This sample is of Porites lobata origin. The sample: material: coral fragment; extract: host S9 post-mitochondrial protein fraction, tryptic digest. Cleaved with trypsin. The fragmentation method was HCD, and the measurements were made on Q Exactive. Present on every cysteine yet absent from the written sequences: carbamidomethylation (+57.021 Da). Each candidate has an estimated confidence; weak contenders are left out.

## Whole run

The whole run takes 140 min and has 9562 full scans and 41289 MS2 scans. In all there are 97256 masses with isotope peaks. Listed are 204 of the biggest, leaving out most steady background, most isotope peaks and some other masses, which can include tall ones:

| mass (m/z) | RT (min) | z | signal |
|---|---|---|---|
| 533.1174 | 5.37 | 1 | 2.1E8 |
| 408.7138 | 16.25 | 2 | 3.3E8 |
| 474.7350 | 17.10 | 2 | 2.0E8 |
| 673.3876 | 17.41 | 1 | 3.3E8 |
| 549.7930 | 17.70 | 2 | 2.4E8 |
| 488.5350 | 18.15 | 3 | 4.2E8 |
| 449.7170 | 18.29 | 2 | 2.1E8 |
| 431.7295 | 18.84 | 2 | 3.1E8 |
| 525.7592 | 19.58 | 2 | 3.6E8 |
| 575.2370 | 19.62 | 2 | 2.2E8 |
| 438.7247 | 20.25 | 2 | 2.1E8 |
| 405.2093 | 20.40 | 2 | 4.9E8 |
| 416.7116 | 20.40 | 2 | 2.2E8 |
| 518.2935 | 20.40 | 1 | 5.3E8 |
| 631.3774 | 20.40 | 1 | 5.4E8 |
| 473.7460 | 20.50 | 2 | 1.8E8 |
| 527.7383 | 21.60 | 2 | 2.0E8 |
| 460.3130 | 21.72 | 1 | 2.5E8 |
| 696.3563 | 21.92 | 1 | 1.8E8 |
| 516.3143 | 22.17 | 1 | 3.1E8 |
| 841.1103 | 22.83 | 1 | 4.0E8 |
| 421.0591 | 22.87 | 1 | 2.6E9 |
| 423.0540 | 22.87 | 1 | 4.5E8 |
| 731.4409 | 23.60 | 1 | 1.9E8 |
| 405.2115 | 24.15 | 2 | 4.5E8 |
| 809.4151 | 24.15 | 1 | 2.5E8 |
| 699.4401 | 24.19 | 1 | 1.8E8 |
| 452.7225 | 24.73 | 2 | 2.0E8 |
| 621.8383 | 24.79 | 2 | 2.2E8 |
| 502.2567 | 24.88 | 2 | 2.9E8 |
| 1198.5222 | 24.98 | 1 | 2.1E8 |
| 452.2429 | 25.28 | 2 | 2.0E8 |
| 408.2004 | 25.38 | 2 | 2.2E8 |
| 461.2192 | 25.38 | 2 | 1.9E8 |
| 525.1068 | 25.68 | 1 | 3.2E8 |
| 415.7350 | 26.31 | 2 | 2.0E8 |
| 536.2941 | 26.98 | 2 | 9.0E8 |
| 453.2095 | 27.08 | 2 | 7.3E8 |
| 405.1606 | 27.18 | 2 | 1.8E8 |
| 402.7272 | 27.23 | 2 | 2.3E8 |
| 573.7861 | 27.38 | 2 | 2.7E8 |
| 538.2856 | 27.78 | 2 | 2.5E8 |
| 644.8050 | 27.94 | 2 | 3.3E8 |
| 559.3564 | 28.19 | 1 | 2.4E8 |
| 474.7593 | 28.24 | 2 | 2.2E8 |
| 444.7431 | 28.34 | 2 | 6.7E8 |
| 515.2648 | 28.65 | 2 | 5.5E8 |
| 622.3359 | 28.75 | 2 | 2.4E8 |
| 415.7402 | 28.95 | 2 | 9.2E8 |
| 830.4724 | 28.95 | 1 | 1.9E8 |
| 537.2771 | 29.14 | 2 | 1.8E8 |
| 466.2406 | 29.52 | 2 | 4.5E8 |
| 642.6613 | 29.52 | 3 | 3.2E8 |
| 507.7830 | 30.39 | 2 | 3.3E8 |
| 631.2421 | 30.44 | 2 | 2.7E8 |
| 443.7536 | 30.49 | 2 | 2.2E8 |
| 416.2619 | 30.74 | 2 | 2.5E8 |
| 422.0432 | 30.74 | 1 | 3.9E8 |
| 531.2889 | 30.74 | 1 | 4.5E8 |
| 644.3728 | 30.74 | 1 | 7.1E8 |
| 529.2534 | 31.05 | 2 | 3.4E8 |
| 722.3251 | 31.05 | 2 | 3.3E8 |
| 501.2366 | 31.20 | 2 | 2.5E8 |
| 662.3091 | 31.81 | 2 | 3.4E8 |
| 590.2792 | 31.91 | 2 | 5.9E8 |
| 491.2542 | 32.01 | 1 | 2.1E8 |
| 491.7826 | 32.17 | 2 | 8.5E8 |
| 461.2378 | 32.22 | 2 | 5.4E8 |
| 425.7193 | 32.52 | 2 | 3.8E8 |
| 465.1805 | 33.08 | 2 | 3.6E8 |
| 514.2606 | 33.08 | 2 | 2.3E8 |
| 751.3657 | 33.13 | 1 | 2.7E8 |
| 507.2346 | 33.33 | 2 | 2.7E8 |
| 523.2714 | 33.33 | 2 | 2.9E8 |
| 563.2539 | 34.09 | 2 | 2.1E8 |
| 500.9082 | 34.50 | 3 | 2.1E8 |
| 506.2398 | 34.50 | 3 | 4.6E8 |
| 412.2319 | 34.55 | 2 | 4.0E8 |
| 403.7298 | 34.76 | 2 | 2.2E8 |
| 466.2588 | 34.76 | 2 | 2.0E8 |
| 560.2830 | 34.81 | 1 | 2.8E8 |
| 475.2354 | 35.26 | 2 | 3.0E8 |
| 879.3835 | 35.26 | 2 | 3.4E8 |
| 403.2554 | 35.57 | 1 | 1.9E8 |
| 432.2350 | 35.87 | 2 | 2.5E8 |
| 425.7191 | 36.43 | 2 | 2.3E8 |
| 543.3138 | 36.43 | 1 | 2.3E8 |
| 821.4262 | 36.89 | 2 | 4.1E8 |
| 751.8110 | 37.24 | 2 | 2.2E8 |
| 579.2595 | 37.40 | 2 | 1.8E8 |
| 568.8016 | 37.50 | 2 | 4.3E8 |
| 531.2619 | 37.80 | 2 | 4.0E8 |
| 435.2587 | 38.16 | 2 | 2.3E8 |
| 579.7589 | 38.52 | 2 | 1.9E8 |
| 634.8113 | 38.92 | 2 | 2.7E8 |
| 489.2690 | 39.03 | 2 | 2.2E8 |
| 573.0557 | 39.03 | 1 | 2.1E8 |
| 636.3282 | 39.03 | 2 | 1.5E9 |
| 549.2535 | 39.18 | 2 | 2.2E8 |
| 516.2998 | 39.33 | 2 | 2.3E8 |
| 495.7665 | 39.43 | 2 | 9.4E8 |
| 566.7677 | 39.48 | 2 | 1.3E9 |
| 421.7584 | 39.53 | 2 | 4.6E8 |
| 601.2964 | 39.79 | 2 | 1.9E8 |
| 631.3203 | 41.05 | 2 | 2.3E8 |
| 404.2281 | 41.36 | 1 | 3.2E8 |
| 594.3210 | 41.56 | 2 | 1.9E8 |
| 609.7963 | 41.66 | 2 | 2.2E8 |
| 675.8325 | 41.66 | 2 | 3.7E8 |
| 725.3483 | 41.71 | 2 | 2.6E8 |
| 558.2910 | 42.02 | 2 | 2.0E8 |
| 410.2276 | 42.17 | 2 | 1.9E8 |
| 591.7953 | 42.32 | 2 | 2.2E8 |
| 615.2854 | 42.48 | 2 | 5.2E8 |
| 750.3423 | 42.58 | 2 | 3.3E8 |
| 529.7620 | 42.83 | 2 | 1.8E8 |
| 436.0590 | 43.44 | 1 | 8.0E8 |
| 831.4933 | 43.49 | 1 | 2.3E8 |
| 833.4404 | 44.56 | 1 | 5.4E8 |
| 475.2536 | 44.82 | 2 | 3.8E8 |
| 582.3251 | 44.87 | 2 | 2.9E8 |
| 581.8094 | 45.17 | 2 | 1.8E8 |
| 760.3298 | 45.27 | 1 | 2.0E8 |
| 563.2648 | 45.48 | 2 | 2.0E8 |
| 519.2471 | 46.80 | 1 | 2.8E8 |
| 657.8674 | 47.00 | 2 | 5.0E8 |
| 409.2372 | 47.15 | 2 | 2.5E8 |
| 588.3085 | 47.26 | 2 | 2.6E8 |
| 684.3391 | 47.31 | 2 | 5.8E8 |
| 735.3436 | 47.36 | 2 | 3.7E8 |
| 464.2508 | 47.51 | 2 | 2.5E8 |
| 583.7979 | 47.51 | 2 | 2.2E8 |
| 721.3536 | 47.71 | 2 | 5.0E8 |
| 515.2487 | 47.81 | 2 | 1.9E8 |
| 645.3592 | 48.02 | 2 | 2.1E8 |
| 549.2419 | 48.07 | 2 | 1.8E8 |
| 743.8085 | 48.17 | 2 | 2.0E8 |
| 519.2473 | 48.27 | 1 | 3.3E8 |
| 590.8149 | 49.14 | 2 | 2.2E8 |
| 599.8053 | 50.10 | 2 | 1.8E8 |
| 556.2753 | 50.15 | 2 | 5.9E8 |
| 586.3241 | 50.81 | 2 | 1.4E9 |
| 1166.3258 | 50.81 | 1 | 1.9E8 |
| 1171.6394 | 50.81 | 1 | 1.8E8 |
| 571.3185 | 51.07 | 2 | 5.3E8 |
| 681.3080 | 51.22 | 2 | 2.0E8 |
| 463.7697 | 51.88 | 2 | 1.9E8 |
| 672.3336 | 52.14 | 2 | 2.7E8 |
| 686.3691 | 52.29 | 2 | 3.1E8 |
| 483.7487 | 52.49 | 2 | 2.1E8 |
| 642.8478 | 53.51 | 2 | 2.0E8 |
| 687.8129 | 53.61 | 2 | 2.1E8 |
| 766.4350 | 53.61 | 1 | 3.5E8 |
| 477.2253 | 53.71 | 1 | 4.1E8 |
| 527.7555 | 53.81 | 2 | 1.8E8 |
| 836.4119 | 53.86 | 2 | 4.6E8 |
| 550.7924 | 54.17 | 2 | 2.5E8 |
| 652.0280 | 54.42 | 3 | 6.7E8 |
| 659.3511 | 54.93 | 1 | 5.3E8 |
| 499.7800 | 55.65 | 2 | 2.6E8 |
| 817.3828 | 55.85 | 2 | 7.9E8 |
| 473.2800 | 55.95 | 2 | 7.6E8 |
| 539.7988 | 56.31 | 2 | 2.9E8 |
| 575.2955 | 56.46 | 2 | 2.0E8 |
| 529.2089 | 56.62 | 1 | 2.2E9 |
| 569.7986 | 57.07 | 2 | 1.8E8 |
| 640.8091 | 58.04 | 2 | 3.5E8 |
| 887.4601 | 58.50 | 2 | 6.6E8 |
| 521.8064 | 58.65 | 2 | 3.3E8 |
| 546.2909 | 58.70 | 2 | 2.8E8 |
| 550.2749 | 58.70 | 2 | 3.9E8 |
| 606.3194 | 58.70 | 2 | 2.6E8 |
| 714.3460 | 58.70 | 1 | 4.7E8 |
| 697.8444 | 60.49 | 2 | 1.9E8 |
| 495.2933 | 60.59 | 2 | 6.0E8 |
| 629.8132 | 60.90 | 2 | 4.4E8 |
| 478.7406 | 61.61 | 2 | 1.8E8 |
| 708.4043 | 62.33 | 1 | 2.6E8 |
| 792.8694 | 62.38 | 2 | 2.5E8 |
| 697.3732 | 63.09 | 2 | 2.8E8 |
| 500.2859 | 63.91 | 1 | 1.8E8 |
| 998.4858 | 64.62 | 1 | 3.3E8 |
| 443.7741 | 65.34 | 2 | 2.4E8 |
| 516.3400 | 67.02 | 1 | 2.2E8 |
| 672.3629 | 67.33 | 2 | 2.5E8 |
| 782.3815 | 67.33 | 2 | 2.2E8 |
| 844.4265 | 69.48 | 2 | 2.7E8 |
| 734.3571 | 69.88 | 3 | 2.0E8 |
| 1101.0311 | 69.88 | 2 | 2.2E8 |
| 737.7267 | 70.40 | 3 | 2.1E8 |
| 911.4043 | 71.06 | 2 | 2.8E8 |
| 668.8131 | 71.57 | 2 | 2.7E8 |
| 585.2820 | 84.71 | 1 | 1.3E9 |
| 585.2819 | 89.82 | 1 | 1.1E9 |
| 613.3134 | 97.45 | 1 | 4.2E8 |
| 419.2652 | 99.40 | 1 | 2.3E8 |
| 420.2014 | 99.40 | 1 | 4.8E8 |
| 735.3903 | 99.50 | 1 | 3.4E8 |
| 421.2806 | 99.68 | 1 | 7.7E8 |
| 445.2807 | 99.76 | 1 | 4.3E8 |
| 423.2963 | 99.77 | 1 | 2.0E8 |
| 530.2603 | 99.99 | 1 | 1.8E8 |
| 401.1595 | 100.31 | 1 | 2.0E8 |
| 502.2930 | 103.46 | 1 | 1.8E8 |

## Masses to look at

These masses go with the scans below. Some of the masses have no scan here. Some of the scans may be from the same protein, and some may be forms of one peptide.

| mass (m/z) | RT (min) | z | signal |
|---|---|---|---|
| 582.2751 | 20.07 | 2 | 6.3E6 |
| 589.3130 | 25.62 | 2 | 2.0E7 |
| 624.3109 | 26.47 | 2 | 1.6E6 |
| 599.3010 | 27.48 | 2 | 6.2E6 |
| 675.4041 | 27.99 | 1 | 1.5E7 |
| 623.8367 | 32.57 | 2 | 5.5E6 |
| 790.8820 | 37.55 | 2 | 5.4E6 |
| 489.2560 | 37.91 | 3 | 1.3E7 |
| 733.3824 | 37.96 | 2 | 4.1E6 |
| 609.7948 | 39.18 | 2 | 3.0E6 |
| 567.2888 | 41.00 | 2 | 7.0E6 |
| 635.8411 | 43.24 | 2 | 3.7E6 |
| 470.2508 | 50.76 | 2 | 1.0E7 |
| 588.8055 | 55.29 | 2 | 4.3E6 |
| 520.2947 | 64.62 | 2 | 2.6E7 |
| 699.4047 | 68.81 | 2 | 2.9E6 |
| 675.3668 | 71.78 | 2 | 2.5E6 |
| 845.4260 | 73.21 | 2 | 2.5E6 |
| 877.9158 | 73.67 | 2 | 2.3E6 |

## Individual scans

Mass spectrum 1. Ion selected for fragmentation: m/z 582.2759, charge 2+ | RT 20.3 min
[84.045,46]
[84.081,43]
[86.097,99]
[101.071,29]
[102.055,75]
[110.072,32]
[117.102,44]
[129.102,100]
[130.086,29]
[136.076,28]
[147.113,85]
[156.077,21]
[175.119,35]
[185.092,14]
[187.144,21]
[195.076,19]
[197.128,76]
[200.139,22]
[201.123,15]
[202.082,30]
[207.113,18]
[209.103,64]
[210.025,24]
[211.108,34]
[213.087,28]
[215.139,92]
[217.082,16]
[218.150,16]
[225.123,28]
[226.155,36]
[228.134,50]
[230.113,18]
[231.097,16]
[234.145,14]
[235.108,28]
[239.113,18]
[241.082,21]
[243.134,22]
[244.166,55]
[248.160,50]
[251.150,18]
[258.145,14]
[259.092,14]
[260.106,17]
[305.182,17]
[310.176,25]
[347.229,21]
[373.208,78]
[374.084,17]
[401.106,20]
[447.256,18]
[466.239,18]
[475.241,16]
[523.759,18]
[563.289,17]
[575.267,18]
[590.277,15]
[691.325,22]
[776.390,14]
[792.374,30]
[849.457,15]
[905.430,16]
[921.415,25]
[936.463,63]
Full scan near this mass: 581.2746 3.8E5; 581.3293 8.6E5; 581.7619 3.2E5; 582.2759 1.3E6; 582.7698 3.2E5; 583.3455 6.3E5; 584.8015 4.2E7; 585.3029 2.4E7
Peak assignments: 84.045 immonium E-H2O | 84.081 immonium K-NH3 | 86.097 immonium L/I | 101.071 immonium Q | 102.055 a1 | 129.102 y1-H2O | 130.086 y1-NH3 | 147.113 y1 | 215.139 a2 | 225.123 b2-H2O | 243.134 b2 | 258.145 y2-NH3 | 447.256 y4 | 691.325 y6 | 792.374 y7 | 921.415 y8
Best match: EIETDETAQK (confident, 99%)

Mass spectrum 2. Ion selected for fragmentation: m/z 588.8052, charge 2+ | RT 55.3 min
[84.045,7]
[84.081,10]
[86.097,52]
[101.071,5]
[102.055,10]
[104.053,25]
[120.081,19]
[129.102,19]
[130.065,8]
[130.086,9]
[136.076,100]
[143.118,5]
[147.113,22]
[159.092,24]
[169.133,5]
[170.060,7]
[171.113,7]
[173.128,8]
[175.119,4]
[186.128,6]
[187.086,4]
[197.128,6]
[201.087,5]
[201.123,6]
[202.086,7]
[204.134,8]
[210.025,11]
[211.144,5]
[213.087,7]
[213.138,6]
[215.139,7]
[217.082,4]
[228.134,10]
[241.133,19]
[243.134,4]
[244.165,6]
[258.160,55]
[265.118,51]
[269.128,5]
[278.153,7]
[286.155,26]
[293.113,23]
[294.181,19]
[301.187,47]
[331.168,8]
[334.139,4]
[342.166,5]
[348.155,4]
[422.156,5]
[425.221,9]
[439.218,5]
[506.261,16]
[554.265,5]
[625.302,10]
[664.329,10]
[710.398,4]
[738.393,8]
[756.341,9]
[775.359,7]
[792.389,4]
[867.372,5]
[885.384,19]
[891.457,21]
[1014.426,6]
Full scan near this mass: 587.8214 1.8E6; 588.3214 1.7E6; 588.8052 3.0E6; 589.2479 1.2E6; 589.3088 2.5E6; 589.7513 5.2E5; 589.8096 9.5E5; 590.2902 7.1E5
Peak assignments: 84.045 immonium Q-NH3 | 84.081 immonium K-NH3 | 101.071 immonium Q | 120.081 immonium F | 129.102 y1-H2O | 130.086 y1-NH3 | 147.113 y1 | 159.092 immonium W | 258.160 a2 | 286.155 b2 | 294.181 y2 | 506.261 y4 | 664.329 y6 | 775.359 y7-NH3 | 792.389 y7 | 891.457 y8
Best match: WVVQGTPDFK (confident, 99%)

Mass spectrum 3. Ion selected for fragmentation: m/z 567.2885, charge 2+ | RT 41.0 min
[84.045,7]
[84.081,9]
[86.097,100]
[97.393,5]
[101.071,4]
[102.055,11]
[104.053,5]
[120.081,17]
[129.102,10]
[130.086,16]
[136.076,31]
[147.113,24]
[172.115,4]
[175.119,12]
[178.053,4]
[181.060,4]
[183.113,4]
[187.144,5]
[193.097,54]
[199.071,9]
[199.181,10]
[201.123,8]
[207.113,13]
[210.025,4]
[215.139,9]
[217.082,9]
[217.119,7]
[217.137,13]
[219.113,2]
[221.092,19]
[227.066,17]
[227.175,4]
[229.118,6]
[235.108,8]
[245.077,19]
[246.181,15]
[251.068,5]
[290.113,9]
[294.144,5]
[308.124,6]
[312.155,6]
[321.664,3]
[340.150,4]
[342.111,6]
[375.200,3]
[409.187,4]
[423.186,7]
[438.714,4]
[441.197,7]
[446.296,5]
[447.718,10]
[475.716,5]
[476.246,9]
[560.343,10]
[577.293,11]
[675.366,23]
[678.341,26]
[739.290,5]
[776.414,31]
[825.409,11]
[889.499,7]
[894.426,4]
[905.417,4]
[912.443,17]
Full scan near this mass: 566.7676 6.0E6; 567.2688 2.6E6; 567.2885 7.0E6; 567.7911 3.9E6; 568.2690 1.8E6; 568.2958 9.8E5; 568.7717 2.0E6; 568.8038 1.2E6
Peak assignments: 84.045 immonium E-H2O | 84.081 immonium K-NH3 | 86.097 immonium L/I | 102.055 a1 | 129.102 y1-H2O | 130.086 y1-NH3 | 147.113 y1 | 217.082 a2 | 227.066 b2-H2O | 245.077 b2 | 246.181 y2 | 340.150 b3-H2O | 441.197 b4-H2O | 446.296 y4 | 560.343 y5 | 675.366 y6 | 776.414 y7 | 889.499 y8
Best match: EDLTDNSIVK (confident, 99%)
Further peaks fit a co-eluting peptide: GYSFTTTAER, 2+, precursor 566.77. Ions: 175.119 y1 | 221.092 b2 | 308.124 b3 | 375.200 y3 | 476.246 y4 | 577.293 y5 | 678.341 y6 | 825.409 y7 | 912.443 y8

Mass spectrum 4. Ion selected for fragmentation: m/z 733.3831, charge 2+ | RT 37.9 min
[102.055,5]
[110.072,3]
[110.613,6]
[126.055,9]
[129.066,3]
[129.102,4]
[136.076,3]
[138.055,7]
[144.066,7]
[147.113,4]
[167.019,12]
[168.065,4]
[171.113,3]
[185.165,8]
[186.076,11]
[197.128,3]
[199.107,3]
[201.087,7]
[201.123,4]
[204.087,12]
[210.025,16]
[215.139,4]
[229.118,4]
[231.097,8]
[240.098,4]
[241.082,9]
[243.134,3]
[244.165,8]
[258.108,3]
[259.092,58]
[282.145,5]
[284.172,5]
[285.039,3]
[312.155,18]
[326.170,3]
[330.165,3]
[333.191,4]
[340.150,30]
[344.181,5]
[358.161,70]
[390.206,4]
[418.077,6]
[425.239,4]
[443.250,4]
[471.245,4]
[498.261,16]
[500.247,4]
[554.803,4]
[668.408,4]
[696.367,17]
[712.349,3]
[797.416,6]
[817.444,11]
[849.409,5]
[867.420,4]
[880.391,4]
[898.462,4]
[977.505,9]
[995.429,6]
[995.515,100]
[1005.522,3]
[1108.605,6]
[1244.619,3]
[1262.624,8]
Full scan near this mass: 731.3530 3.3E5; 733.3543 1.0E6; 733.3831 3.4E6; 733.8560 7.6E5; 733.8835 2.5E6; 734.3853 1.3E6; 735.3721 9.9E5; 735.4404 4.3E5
Peak assignments: 102.055 a1 | 110.072 immonium H | 129.102 y1-H2O | 147.113 y1 | 171.113 internal-PT-CO | 197.128 internal-PV | 199.107 internal-PT | 201.123 internal-EV-CO | 229.118 internal-EV | 231.097 a2 | 241.082 b2-H2O | 259.092 b2 | 284.172 y2 | 330.165 a3 | 340.150 b3-H2O | 358.161 b3 | 390.206 y7-H2O++ | 443.250 a4 | 471.245 b4 | 498.261 y9++ | 500.247 y4 | 554.803 y10++ | 696.367 y6 | 797.416 y7 | 898.462 y8 | 977.505 y9-H2O | 995.515 y9 | 1108.605 y10
Best match: EEVIPTTPVSEHK (confident, 99%)

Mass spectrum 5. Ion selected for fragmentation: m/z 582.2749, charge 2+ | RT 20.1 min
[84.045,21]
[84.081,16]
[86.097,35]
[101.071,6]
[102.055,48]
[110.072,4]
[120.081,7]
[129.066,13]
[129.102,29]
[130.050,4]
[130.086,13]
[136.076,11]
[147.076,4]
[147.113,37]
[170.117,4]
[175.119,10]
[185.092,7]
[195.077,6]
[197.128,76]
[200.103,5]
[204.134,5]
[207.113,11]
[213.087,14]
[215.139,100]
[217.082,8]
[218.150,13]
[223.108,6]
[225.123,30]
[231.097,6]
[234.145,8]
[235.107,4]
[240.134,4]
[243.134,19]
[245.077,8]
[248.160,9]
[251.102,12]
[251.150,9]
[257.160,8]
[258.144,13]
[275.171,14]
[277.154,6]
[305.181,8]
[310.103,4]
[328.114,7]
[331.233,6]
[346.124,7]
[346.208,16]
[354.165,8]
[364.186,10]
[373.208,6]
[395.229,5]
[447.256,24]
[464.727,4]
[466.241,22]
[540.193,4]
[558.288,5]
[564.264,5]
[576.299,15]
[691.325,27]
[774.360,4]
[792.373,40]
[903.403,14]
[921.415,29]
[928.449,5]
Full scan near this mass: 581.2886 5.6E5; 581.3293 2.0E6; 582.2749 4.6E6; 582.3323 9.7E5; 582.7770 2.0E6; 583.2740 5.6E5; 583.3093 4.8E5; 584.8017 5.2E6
Same precursor as scan 1 and at about the same time. Recurring here: scan 1's b2, y1, y4, y6, y7 and y8.
Peak assignments: 84.045 immonium E-H2O | 84.081 immonium K-NH3 | 86.097 immonium L/I | 101.071 immonium Q | 102.055 a1 | 129.102 y1-H2O | 130.086 y1-NH3 | 147.113 y1 | 200.103 internal-AQ | 213.087 internal-ET-H2O | 215.139 a2 | 217.082 internal-TD | 225.123 b2-H2O | 231.097 internal-ET | 243.134 b2 | 245.077 internal-DE | 257.160 y2-H2O | 258.144 y2-NH3 | 275.171 y2 | 328.114 internal-ETD-H2O | 346.124 internal-ETD | 346.208 y3 | 354.165 b3-H2O | 447.256 y4 | 558.288 y5-H2O | 576.299 y5 | 691.325 y6 | 774.360 y7-H2O | 792.373 y7 | 903.403 y8-H2O | 921.415 y8
Best match: EIETDETAQK (confident, 99%)

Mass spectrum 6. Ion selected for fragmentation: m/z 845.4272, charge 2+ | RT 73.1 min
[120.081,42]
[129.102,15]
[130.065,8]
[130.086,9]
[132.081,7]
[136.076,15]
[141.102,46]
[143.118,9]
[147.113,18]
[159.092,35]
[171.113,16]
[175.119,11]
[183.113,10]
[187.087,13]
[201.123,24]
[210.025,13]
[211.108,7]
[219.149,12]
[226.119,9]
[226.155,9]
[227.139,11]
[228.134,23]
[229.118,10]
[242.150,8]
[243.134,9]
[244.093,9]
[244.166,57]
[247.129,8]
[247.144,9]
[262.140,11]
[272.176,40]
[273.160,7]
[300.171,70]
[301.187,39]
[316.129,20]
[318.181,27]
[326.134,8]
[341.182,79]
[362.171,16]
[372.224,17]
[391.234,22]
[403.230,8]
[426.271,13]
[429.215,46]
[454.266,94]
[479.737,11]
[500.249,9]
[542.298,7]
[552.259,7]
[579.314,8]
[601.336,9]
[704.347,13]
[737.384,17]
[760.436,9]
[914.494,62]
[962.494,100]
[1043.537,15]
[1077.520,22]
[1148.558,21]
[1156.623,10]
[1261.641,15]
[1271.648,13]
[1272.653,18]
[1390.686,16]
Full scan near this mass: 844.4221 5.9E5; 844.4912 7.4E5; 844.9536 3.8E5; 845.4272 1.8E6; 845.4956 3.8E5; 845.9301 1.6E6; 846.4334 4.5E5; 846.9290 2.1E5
Peak assignments: 120.081 immonium F | 129.102 y1-H2O | 130.086 y1-NH3 | 147.113 y1 | 159.092 immonium W | 262.140 y2 | 272.176 a2 | 300.171 b2 | 318.181 internal-GFL | 429.215 b3 | 500.249 internal-WELA | 542.298 b4 | 579.314 y5 | 737.384 y7 | 962.494 y9 | 1077.520 y10 | 1148.558 y11 | 1261.641 y12 | 1390.686 y13
Best match: IWELADPQGTGFLDK (confident, 99%)

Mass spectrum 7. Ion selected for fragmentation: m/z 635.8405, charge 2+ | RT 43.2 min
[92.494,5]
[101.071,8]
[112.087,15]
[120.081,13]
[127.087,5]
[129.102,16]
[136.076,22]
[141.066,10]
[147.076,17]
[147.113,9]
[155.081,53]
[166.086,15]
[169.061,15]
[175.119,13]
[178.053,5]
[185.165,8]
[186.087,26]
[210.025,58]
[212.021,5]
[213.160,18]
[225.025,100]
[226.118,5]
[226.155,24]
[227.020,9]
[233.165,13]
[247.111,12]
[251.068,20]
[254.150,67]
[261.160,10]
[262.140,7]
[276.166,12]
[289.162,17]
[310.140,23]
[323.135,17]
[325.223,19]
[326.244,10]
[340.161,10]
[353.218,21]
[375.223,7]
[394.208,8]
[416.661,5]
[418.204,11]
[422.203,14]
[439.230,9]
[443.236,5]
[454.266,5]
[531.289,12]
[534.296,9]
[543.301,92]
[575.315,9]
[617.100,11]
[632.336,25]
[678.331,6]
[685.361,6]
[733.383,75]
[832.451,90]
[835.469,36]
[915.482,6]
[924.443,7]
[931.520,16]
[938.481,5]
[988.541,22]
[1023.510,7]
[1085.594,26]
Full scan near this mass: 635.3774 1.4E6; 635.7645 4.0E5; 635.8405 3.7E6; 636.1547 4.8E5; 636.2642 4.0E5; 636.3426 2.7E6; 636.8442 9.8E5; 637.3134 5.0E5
Peak assignments: 112.087 immonium R-NH3 | 127.087 internal-PG-CO | 155.081 internal-PG | 169.061 b2-NH3 | 175.119 y1 | 186.087 b2 | 254.150 internal-PGV | 289.162 y2 | 323.135 b4-NH3 | 340.161 b4 | 353.218 internal-PGVV | 418.204 y3 | 422.203 b5-NH3 | 439.230 b5 | 454.266 internal-PGVVT | 531.289 y4 | 534.296 y10-H2O++ | 543.301 y10++ | 632.336 y5 | 733.383 y6 | 832.451 y7 | 835.469 b9-H2O | 931.520 y8 | 988.541 y9 | 1085.594 y10
Best match: ANPGVVTTLENR (confident, 99%)

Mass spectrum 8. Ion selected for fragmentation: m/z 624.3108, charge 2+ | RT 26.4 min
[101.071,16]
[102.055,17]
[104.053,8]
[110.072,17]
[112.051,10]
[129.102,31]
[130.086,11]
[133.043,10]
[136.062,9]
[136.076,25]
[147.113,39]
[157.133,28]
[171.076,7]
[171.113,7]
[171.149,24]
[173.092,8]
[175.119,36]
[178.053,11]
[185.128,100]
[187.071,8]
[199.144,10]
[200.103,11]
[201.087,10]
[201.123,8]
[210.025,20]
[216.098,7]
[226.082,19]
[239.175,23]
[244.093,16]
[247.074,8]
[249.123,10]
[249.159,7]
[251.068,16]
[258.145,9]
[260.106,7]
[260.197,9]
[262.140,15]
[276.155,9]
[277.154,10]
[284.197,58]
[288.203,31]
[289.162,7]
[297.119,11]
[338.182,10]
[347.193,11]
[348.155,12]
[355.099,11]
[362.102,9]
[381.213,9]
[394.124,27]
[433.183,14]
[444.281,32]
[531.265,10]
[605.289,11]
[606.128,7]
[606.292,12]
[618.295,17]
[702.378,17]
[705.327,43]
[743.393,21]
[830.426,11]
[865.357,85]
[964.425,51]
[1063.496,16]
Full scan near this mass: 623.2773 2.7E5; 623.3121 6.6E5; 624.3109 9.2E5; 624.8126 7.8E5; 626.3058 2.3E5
Peak assignments: 101.071 immonium Q | 133.043 immonium C(cam) | 157.133 a2 | 175.119 y1 | 185.128 b2 | 284.197 b3 | 289.162 y2 | 433.183 y7++ | 531.265 y4 | 618.295 y5 | 705.327 y6 | 865.357 y7 | 964.425 y8 | 1063.496 y9
Best match: IAVVCSSNQNR (confident, 99%)

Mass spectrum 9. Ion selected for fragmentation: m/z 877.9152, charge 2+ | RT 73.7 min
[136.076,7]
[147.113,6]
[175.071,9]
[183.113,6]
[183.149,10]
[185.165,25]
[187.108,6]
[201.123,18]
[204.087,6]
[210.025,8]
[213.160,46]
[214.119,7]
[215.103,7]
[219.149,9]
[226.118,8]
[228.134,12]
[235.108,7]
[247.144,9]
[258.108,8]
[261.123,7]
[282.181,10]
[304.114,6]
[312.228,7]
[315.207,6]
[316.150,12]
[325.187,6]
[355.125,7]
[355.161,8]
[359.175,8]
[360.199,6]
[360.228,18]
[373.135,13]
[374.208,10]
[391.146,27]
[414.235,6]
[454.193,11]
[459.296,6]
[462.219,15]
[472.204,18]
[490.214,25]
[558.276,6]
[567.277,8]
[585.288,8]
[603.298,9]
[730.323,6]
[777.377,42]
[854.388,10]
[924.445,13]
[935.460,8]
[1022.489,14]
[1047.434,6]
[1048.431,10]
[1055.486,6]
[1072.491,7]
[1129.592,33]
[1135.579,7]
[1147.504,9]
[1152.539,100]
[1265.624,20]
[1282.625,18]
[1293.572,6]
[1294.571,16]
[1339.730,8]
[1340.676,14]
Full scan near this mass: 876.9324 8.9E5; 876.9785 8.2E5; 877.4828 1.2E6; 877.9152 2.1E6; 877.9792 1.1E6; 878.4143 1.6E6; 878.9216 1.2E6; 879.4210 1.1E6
Peak assignments: 147.113 y1 | 175.071 b2 | 258.108 b3-H2O | 304.114 internal-STD | 316.150 internal-TDV | 355.161 internal-PQE | 373.135 b4-H2O | 391.146 b4 | 462.219 a5 | 472.204 b5-H2O | 490.214 b5 | 585.288 b6-H2O | 603.298 b6 | 730.323 internal-PMFPQE | 777.377 y6 | 924.445 y7 | 1055.486 y8 | 1152.539 y9 | 1265.624 y10
Best match: SSTDVLPMFPQEFEK (probable, 90%)
Further peaks fit a co-eluting peptide: VLFVFVDNDVEDNAR, 2+, precursor 876.43. Ions: 213.160 b2 | 360.199 y3 | 360.228 b3 | 459.296 b4 | 1047.434 y9 | 1293.572 y11

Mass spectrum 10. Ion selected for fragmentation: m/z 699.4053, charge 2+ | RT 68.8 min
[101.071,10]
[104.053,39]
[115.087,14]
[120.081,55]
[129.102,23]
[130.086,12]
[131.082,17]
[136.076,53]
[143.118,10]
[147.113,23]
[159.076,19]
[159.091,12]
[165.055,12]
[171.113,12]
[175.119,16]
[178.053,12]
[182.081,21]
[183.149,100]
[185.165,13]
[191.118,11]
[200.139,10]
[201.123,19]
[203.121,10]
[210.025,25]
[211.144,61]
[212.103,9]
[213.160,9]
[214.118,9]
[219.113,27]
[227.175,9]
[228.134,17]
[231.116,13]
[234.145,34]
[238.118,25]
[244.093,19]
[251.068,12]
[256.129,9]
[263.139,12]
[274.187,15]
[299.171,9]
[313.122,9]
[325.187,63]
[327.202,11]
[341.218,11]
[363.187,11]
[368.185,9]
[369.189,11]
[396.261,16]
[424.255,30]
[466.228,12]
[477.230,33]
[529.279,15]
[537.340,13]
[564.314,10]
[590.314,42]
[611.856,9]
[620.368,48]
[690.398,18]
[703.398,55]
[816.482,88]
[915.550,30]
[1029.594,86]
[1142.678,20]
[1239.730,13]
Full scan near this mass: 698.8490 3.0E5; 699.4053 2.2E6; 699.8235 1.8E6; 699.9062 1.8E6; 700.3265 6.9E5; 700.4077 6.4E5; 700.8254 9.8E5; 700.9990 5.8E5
Peak assignments: 129.102 y1-H2O | 130.086 y1-NH3 | 131.082 a2 | 147.113 y1 | 159.076 b2 | 183.149 internal-PL-CO | 185.165 internal-VL-CO | 211.144 internal-PL | 213.160 internal-VL | 214.118 internal-NV | 227.175 internal-LL | 228.134 a3 | 234.145 y2 | 238.118 b3-H2O | 244.093 internal-NE | 256.129 b3 | 325.187 internal-PLN | 327.202 internal-LNV | 341.218 internal-LLN | 363.187 y3 | 424.255 internal-PLNV | 466.228 b5-NH3 | 477.230 y4 | 537.340 internal-PLNVL | 564.314 b6-H2O | 590.314 y5 | 611.856 y11-NH3++ | 620.368 y11++ | 690.398 precursor-H2O++ | 703.398 y6 | 816.482 y7 | 915.550 y8 | 1029.594 y9 | 1142.678 y10 | 1239.730 y11
Best match: GTPLNVLLLNESK (confident, 99%)

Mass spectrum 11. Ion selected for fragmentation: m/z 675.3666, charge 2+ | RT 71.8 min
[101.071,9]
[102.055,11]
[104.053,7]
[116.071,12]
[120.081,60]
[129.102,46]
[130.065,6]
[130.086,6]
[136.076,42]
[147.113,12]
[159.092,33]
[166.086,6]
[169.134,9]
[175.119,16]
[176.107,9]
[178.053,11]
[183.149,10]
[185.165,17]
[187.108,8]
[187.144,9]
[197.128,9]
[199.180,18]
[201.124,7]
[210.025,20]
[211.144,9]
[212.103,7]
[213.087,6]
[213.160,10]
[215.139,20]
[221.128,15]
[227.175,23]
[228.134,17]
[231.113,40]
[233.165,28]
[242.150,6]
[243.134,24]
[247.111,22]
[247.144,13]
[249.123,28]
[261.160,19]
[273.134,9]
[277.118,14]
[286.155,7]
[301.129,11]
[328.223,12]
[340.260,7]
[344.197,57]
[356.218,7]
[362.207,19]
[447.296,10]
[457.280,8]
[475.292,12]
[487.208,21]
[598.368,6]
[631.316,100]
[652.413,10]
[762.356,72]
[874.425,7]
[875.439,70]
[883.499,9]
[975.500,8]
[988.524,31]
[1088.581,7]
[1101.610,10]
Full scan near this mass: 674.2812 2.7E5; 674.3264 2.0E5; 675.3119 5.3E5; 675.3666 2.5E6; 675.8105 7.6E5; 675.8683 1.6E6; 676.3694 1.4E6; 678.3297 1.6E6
Peak assignments: 104.053 immonium M | 120.081 immonium F | 175.119 y1 | 187.144 internal-TL-CO | 197.128 internal-TL-H2O | 199.180 internal-LL-CO | 212.103 internal-PN | 215.139 internal-TL | 221.128 a2 | 227.175 internal-LL | 231.113 b2-H2O | 249.123 b2 | 328.223 internal-TLL | 340.260 internal-LLL | 344.197 b3-H2O | 362.207 b3 | 447.296 a4 | 457.280 b4-H2O | 475.292 b4 | 631.316 y6 | 762.356 y7 | 875.439 y8 | 988.524 y9 | 1088.581 b10 | 1101.610 y10
Best match: FTLLLMPNGTSR (confident, 99%)

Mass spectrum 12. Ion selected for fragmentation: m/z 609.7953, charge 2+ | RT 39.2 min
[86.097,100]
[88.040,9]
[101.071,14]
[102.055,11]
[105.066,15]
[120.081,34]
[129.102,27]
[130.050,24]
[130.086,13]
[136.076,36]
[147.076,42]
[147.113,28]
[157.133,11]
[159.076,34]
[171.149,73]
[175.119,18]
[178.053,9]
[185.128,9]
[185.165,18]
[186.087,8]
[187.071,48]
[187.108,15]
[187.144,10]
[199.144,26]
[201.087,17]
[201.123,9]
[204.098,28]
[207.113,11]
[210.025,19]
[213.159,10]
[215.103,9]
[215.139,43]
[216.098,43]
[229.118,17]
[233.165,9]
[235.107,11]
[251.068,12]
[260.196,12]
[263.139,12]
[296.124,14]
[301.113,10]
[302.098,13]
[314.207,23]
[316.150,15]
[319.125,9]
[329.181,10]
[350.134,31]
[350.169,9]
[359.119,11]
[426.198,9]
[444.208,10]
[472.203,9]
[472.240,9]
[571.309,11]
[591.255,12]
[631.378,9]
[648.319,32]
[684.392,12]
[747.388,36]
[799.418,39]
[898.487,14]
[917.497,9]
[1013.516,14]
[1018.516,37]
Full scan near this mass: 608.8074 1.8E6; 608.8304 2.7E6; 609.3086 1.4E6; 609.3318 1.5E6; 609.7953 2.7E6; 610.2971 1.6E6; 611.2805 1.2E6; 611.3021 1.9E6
Peak assignments: 86.097 immonium L/I | 88.040 a1 | 102.055 immonium E | 129.102 y1-H2O | 130.086 y1-NH3 | 147.113 y1 | 159.076 a2 | 187.071 b2 | 302.098 b3 | 316.150 y6-NH3++ | 359.119 b4 | 444.208 a5 | 472.203 b5 | 648.319 y6 | 747.388 y7 | 917.497 y9
Best match: DADGLVSGEEVK (confident, 99%)

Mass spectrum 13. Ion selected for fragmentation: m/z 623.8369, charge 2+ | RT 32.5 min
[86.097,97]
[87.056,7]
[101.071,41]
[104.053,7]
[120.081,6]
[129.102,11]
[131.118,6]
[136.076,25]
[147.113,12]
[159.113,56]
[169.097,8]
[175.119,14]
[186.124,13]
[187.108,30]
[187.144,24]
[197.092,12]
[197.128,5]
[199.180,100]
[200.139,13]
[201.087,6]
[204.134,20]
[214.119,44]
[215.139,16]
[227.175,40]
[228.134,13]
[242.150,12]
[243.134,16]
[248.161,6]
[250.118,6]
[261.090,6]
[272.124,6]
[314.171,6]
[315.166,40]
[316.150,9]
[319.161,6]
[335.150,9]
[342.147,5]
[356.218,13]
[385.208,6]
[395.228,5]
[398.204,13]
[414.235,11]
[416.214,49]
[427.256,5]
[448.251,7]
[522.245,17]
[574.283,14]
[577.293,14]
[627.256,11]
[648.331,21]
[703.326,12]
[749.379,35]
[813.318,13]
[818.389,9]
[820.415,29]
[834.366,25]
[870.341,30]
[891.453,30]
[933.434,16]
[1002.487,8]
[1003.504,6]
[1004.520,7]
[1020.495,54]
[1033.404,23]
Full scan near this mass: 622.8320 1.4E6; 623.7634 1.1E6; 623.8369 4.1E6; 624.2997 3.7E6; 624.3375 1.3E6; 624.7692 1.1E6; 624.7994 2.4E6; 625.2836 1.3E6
Peak assignments: 86.097 immonium L/I | 175.119 y1 | 199.180 a2 | 227.175 b2 | 272.124 internal-EAA | 314.171 internal-IEA | 315.166 internal-AATA | 356.218 b3 | 385.208 internal-IEAA | 427.256 b4 | 448.251 y4 | 577.293 y5 | 648.331 y6 | 749.379 y7 | 820.415 y8 | 891.453 y9 | 1002.487 y10-H2O | 1020.495 y10
Best match: IIEAATAETTAR (confident, 99%)

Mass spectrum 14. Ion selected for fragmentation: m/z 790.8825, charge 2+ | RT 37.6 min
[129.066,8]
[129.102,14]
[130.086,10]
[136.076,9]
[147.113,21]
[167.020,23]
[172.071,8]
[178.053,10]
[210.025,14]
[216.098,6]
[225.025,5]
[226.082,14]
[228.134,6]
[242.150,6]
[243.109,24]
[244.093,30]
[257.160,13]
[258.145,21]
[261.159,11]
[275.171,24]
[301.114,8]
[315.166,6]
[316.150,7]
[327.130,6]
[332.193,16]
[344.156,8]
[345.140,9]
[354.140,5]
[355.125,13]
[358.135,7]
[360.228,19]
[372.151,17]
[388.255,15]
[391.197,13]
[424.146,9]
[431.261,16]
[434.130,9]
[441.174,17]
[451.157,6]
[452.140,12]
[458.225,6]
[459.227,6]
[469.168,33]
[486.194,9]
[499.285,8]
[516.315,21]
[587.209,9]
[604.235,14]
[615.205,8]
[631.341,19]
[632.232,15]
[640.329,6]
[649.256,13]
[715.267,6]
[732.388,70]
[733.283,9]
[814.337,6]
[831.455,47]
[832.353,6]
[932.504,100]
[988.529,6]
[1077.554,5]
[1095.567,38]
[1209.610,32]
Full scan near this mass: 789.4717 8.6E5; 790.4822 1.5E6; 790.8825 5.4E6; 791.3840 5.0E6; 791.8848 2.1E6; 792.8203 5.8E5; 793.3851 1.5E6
Peak assignments: 129.066 b2 | 129.102 y1-H2O | 130.086 y1-NH3 | 136.076 immonium Y | 147.113 y1 | 172.071 internal-GN | 216.098 internal-NE-CO | 226.082 b3-NH3 | 242.150 internal-QI | 243.109 b3 | 244.093 internal-NE | 257.160 y2-H2O | 258.145 y2-NH3 | 275.171 y2 | 301.114 internal-GNE | 316.150 internal-VTD | 327.130 internal-TDQ-H2O | 344.156 a4 | 345.140 internal-TDQ | 354.140 b4-H2O | 355.125 b4-NH3 | 358.135 internal-NEN | 372.151 b4 | 388.255 y3 | 458.225 internal-TDQI | 469.168 b5-NH3 | 486.194 b5 | 499.285 y4-NH3 | 516.315 y4 | 631.341 y5 | 632.232 b6-NH3 | 649.256 b6 | 732.388 y6 | 733.283 b7-NH3 | 831.455 y7 | 832.353 b8-NH3 | 932.504 y8 | 1077.554 y9-H2O | 1095.567 y9 | 1209.610 y10
Best match: AGNENYTVTDQIQK (confident, 99%)

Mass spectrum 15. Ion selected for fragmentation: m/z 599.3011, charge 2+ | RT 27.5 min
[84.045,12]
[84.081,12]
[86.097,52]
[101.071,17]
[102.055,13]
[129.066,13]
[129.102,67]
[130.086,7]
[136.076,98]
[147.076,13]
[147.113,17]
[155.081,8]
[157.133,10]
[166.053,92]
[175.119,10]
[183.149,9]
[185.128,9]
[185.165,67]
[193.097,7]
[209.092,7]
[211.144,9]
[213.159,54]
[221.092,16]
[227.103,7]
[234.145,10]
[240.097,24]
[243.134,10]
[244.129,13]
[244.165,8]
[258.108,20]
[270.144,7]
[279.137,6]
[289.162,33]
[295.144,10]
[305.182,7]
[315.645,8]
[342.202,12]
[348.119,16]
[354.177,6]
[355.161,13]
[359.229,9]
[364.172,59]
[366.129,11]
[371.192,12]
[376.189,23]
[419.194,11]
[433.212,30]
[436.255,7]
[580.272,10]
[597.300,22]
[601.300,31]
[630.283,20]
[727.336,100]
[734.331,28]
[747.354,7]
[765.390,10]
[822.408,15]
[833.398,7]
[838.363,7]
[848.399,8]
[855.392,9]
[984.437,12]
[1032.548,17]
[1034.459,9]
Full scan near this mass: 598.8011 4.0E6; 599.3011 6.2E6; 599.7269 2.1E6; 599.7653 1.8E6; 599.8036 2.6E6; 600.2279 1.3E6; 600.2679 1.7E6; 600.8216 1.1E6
Peak assignments: 84.045 immonium E-H2O | 84.081 immonium K-NH3 | 86.097 immonium L/I | 101.071 immonium Q | 102.055 immonium E | 166.053 y1 | 279.137 y2 | 354.177 internal-QPAG | 355.161 internal-PEQ | 376.189 y3 | 433.212 y4 | 436.255 internal-PAGPI | 580.272 b6-NH3 | 597.300 b6 | 601.300 y6 | 765.390 b8 | 822.408 b9 | 1032.548 b11
Best match: GGKPEQPAGPIM(ox) (probable, 90%)

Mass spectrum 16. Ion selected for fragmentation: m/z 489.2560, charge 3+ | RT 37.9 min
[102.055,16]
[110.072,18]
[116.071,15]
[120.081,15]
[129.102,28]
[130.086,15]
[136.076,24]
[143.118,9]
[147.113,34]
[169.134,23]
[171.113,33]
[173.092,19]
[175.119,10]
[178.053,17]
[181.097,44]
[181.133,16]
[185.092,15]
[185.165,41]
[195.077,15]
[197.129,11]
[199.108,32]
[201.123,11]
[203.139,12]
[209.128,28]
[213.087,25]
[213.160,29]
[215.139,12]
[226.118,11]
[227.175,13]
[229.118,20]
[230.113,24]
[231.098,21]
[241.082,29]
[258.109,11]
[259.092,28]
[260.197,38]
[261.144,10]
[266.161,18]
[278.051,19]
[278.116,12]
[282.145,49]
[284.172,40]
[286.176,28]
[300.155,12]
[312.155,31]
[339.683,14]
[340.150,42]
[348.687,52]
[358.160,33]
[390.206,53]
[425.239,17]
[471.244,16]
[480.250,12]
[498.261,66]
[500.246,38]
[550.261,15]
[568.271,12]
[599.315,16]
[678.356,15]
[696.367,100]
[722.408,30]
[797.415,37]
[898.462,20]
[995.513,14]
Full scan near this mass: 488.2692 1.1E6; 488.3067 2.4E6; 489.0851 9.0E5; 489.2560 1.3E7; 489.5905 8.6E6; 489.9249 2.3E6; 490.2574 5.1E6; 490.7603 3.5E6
Same neutral mass as scan 4, in a different charge state and at about the same time. Shared peaks include scan 4's y1, y2, y4, y6, y7, y8, y9 and y9++.
Peak assignments: 102.055 a1 | 110.072 immonium H | 129.102 y1-H2O | 130.086 y1-NH3 | 147.113 y1 | 169.134 internal-PV-CO | 171.113 internal-PT-CO | 181.097 internal-PT-H2O | 185.165 internal-VI-CO | 197.129 internal-PV | 199.108 internal-PT | 201.123 internal-EV-CO | 213.160 internal-VI | 229.118 internal-EV | 231.098 a2 | 241.082 b2-H2O | 259.092 b2 | 266.161 y2-H2O | 282.145 internal-PTT-H2O | 284.172 y2 | 300.155 internal-PTT | 339.683 y6-H2O++ | 340.150 b3-H2O | 348.687 y6++ | 358.160 b3 | 390.206 y7-H2O++ | 471.244 b4 | 498.261 y9++ | 500.246 y4 | 550.261 internal-PVSEH | 599.315 y5 | 678.356 y6-H2O | 696.367 y6 | 797.415 y7 | 898.462 y8 | 995.513 y9
Best match: EEVIPTTPVSEHK (confident, 99%)

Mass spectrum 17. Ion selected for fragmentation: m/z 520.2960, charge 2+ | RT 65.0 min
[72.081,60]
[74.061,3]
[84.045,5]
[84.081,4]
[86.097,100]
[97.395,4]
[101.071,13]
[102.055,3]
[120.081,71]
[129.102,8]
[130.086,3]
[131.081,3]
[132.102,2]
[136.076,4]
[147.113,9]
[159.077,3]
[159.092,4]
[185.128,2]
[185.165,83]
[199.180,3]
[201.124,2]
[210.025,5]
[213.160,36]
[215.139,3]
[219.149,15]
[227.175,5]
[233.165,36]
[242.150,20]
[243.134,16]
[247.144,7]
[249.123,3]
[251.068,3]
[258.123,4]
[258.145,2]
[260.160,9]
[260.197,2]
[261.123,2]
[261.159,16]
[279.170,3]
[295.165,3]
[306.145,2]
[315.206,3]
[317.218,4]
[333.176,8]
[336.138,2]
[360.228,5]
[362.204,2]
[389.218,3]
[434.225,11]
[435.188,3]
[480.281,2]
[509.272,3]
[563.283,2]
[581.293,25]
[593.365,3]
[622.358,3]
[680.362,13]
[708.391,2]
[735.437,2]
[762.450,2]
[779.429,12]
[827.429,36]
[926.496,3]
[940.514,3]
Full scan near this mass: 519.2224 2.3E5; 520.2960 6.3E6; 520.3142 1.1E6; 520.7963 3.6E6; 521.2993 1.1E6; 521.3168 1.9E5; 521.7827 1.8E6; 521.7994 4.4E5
Peak assignments: 84.081 immonium K-NH3 | 86.097 immonium L/I | 120.081 immonium F | 129.102 y1-H2O | 130.086 y1-NH3 | 136.076 immonium Y | 147.113 y1 | 233.165 a2 | 260.197 y2 | 261.159 b2 | 317.218 y3 | 480.281 y4 | 593.365 y5 | 708.391 y6 | 779.429 y7 | 926.496 y8
Best match: LFADIYGIK (confident, 99%)

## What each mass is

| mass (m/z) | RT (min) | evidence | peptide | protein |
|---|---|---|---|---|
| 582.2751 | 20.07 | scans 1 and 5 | EIETDETAQK | Ubiquitin-activating enzyme E1 C-terminal domain-containing protein (A0ABN8QA51) |
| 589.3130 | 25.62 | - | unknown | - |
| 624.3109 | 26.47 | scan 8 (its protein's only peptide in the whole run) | IAVVCSSNQNR | RNA polymerase II subunit A C-terminal domain phosphatase SSU72 (A0ABN8RX95) (rests on one peptide) |
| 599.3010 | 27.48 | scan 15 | GGKPEQPAGPIM(ox) | 40S ribosomal protein S3 (A0ABN8N166) |
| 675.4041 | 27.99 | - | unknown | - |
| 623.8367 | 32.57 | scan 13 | IIEAATAETTAR | Peptidase M24 domain-containing protein (A0ABN8NMC5) |
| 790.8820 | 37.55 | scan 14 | AGNENYTVTDQIQK | Peptidase M24 domain-containing protein (A0ABN8NMC5) |
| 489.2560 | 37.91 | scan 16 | EEVIPTTPVSEHK | 40S ribosomal protein S3 (A0ABN8N166) |
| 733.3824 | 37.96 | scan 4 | EEVIPTTPVSEHK | 40S ribosomal protein S3 (A0ABN8N166) |
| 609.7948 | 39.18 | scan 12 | DADGLVSGEEVK | Epidermal growth factor receptor substrate 15-like 1 (A0ABN8S8A2) |
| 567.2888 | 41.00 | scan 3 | EDLTDNSIVK | Ubiquitin-activating enzyme E1 C-terminal domain-containing protein (A0ABN8QA51) |
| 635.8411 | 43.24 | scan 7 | ANPGVVTTLENR | Ubiquitin-activating enzyme E1 C-terminal domain-containing protein (A0ABN8QA51) |
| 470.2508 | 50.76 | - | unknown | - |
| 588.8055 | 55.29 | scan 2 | WVVQGTPDFK | Ubiquitin-activating enzyme E1 C-terminal domain-containing protein (A0ABN8QA51) |
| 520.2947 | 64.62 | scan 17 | LFADIYGIK | Ubiquitin-activating enzyme E1 C-terminal domain-containing protein (A0ABN8QA51) |
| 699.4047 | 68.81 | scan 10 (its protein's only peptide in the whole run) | GTPLNVLLLNESK | GDP-fucose pyrophosphorylase domain-containing protein (A0ABN8N3V0) (rests on one peptide) |
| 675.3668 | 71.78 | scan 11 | FTLLLMPNGTSR | Peptidase M24 domain-containing protein (A0ABN8NMC5) |
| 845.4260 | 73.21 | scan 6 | IWELADPQGTGFLDK | Epidermal growth factor receptor substrate 15-like 1 (A0ABN8S8A2) |
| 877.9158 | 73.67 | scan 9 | SSTDVLPMFPQEFEK | Ubiquitin-activating enzyme E1 C-terminal domain-containing protein (A0ABN8QA51) |

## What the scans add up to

- Scans 1, 2, 3, 5, 7, 9 and 17: 6 peptides of Ubiquitin-activating enzyme E1 C-terminal domain-containing protein (PLOB_00003964, A0ABN8QA51). These scans cover residues 174-185, 718-726, 730-739, 755-764, 790-804 and 911-920 of its 1001 residues.
- Scans 4, 15 and 16: 2 peptides of 40S ribosomal protein S3 (PLOB_00042808, A0ABN8N166). These scans cover residues 215-239 of its 239 residues.
- Scans 6 and 12: 2 peptides of Epidermal growth factor receptor substrate 15-like 1 (PLOB_00037555, A0ABN8S8A2). These scans cover residues 56-70 and 269-280 of its 782 residues.
- Scans 11, 13 and 14: 3 peptides of Peptidase M24 domain-containing protein (PLOB_00022134, A0ABN8NMC5). These scans cover residues 39-50, 163-176 and 324-335 of its 397 residues.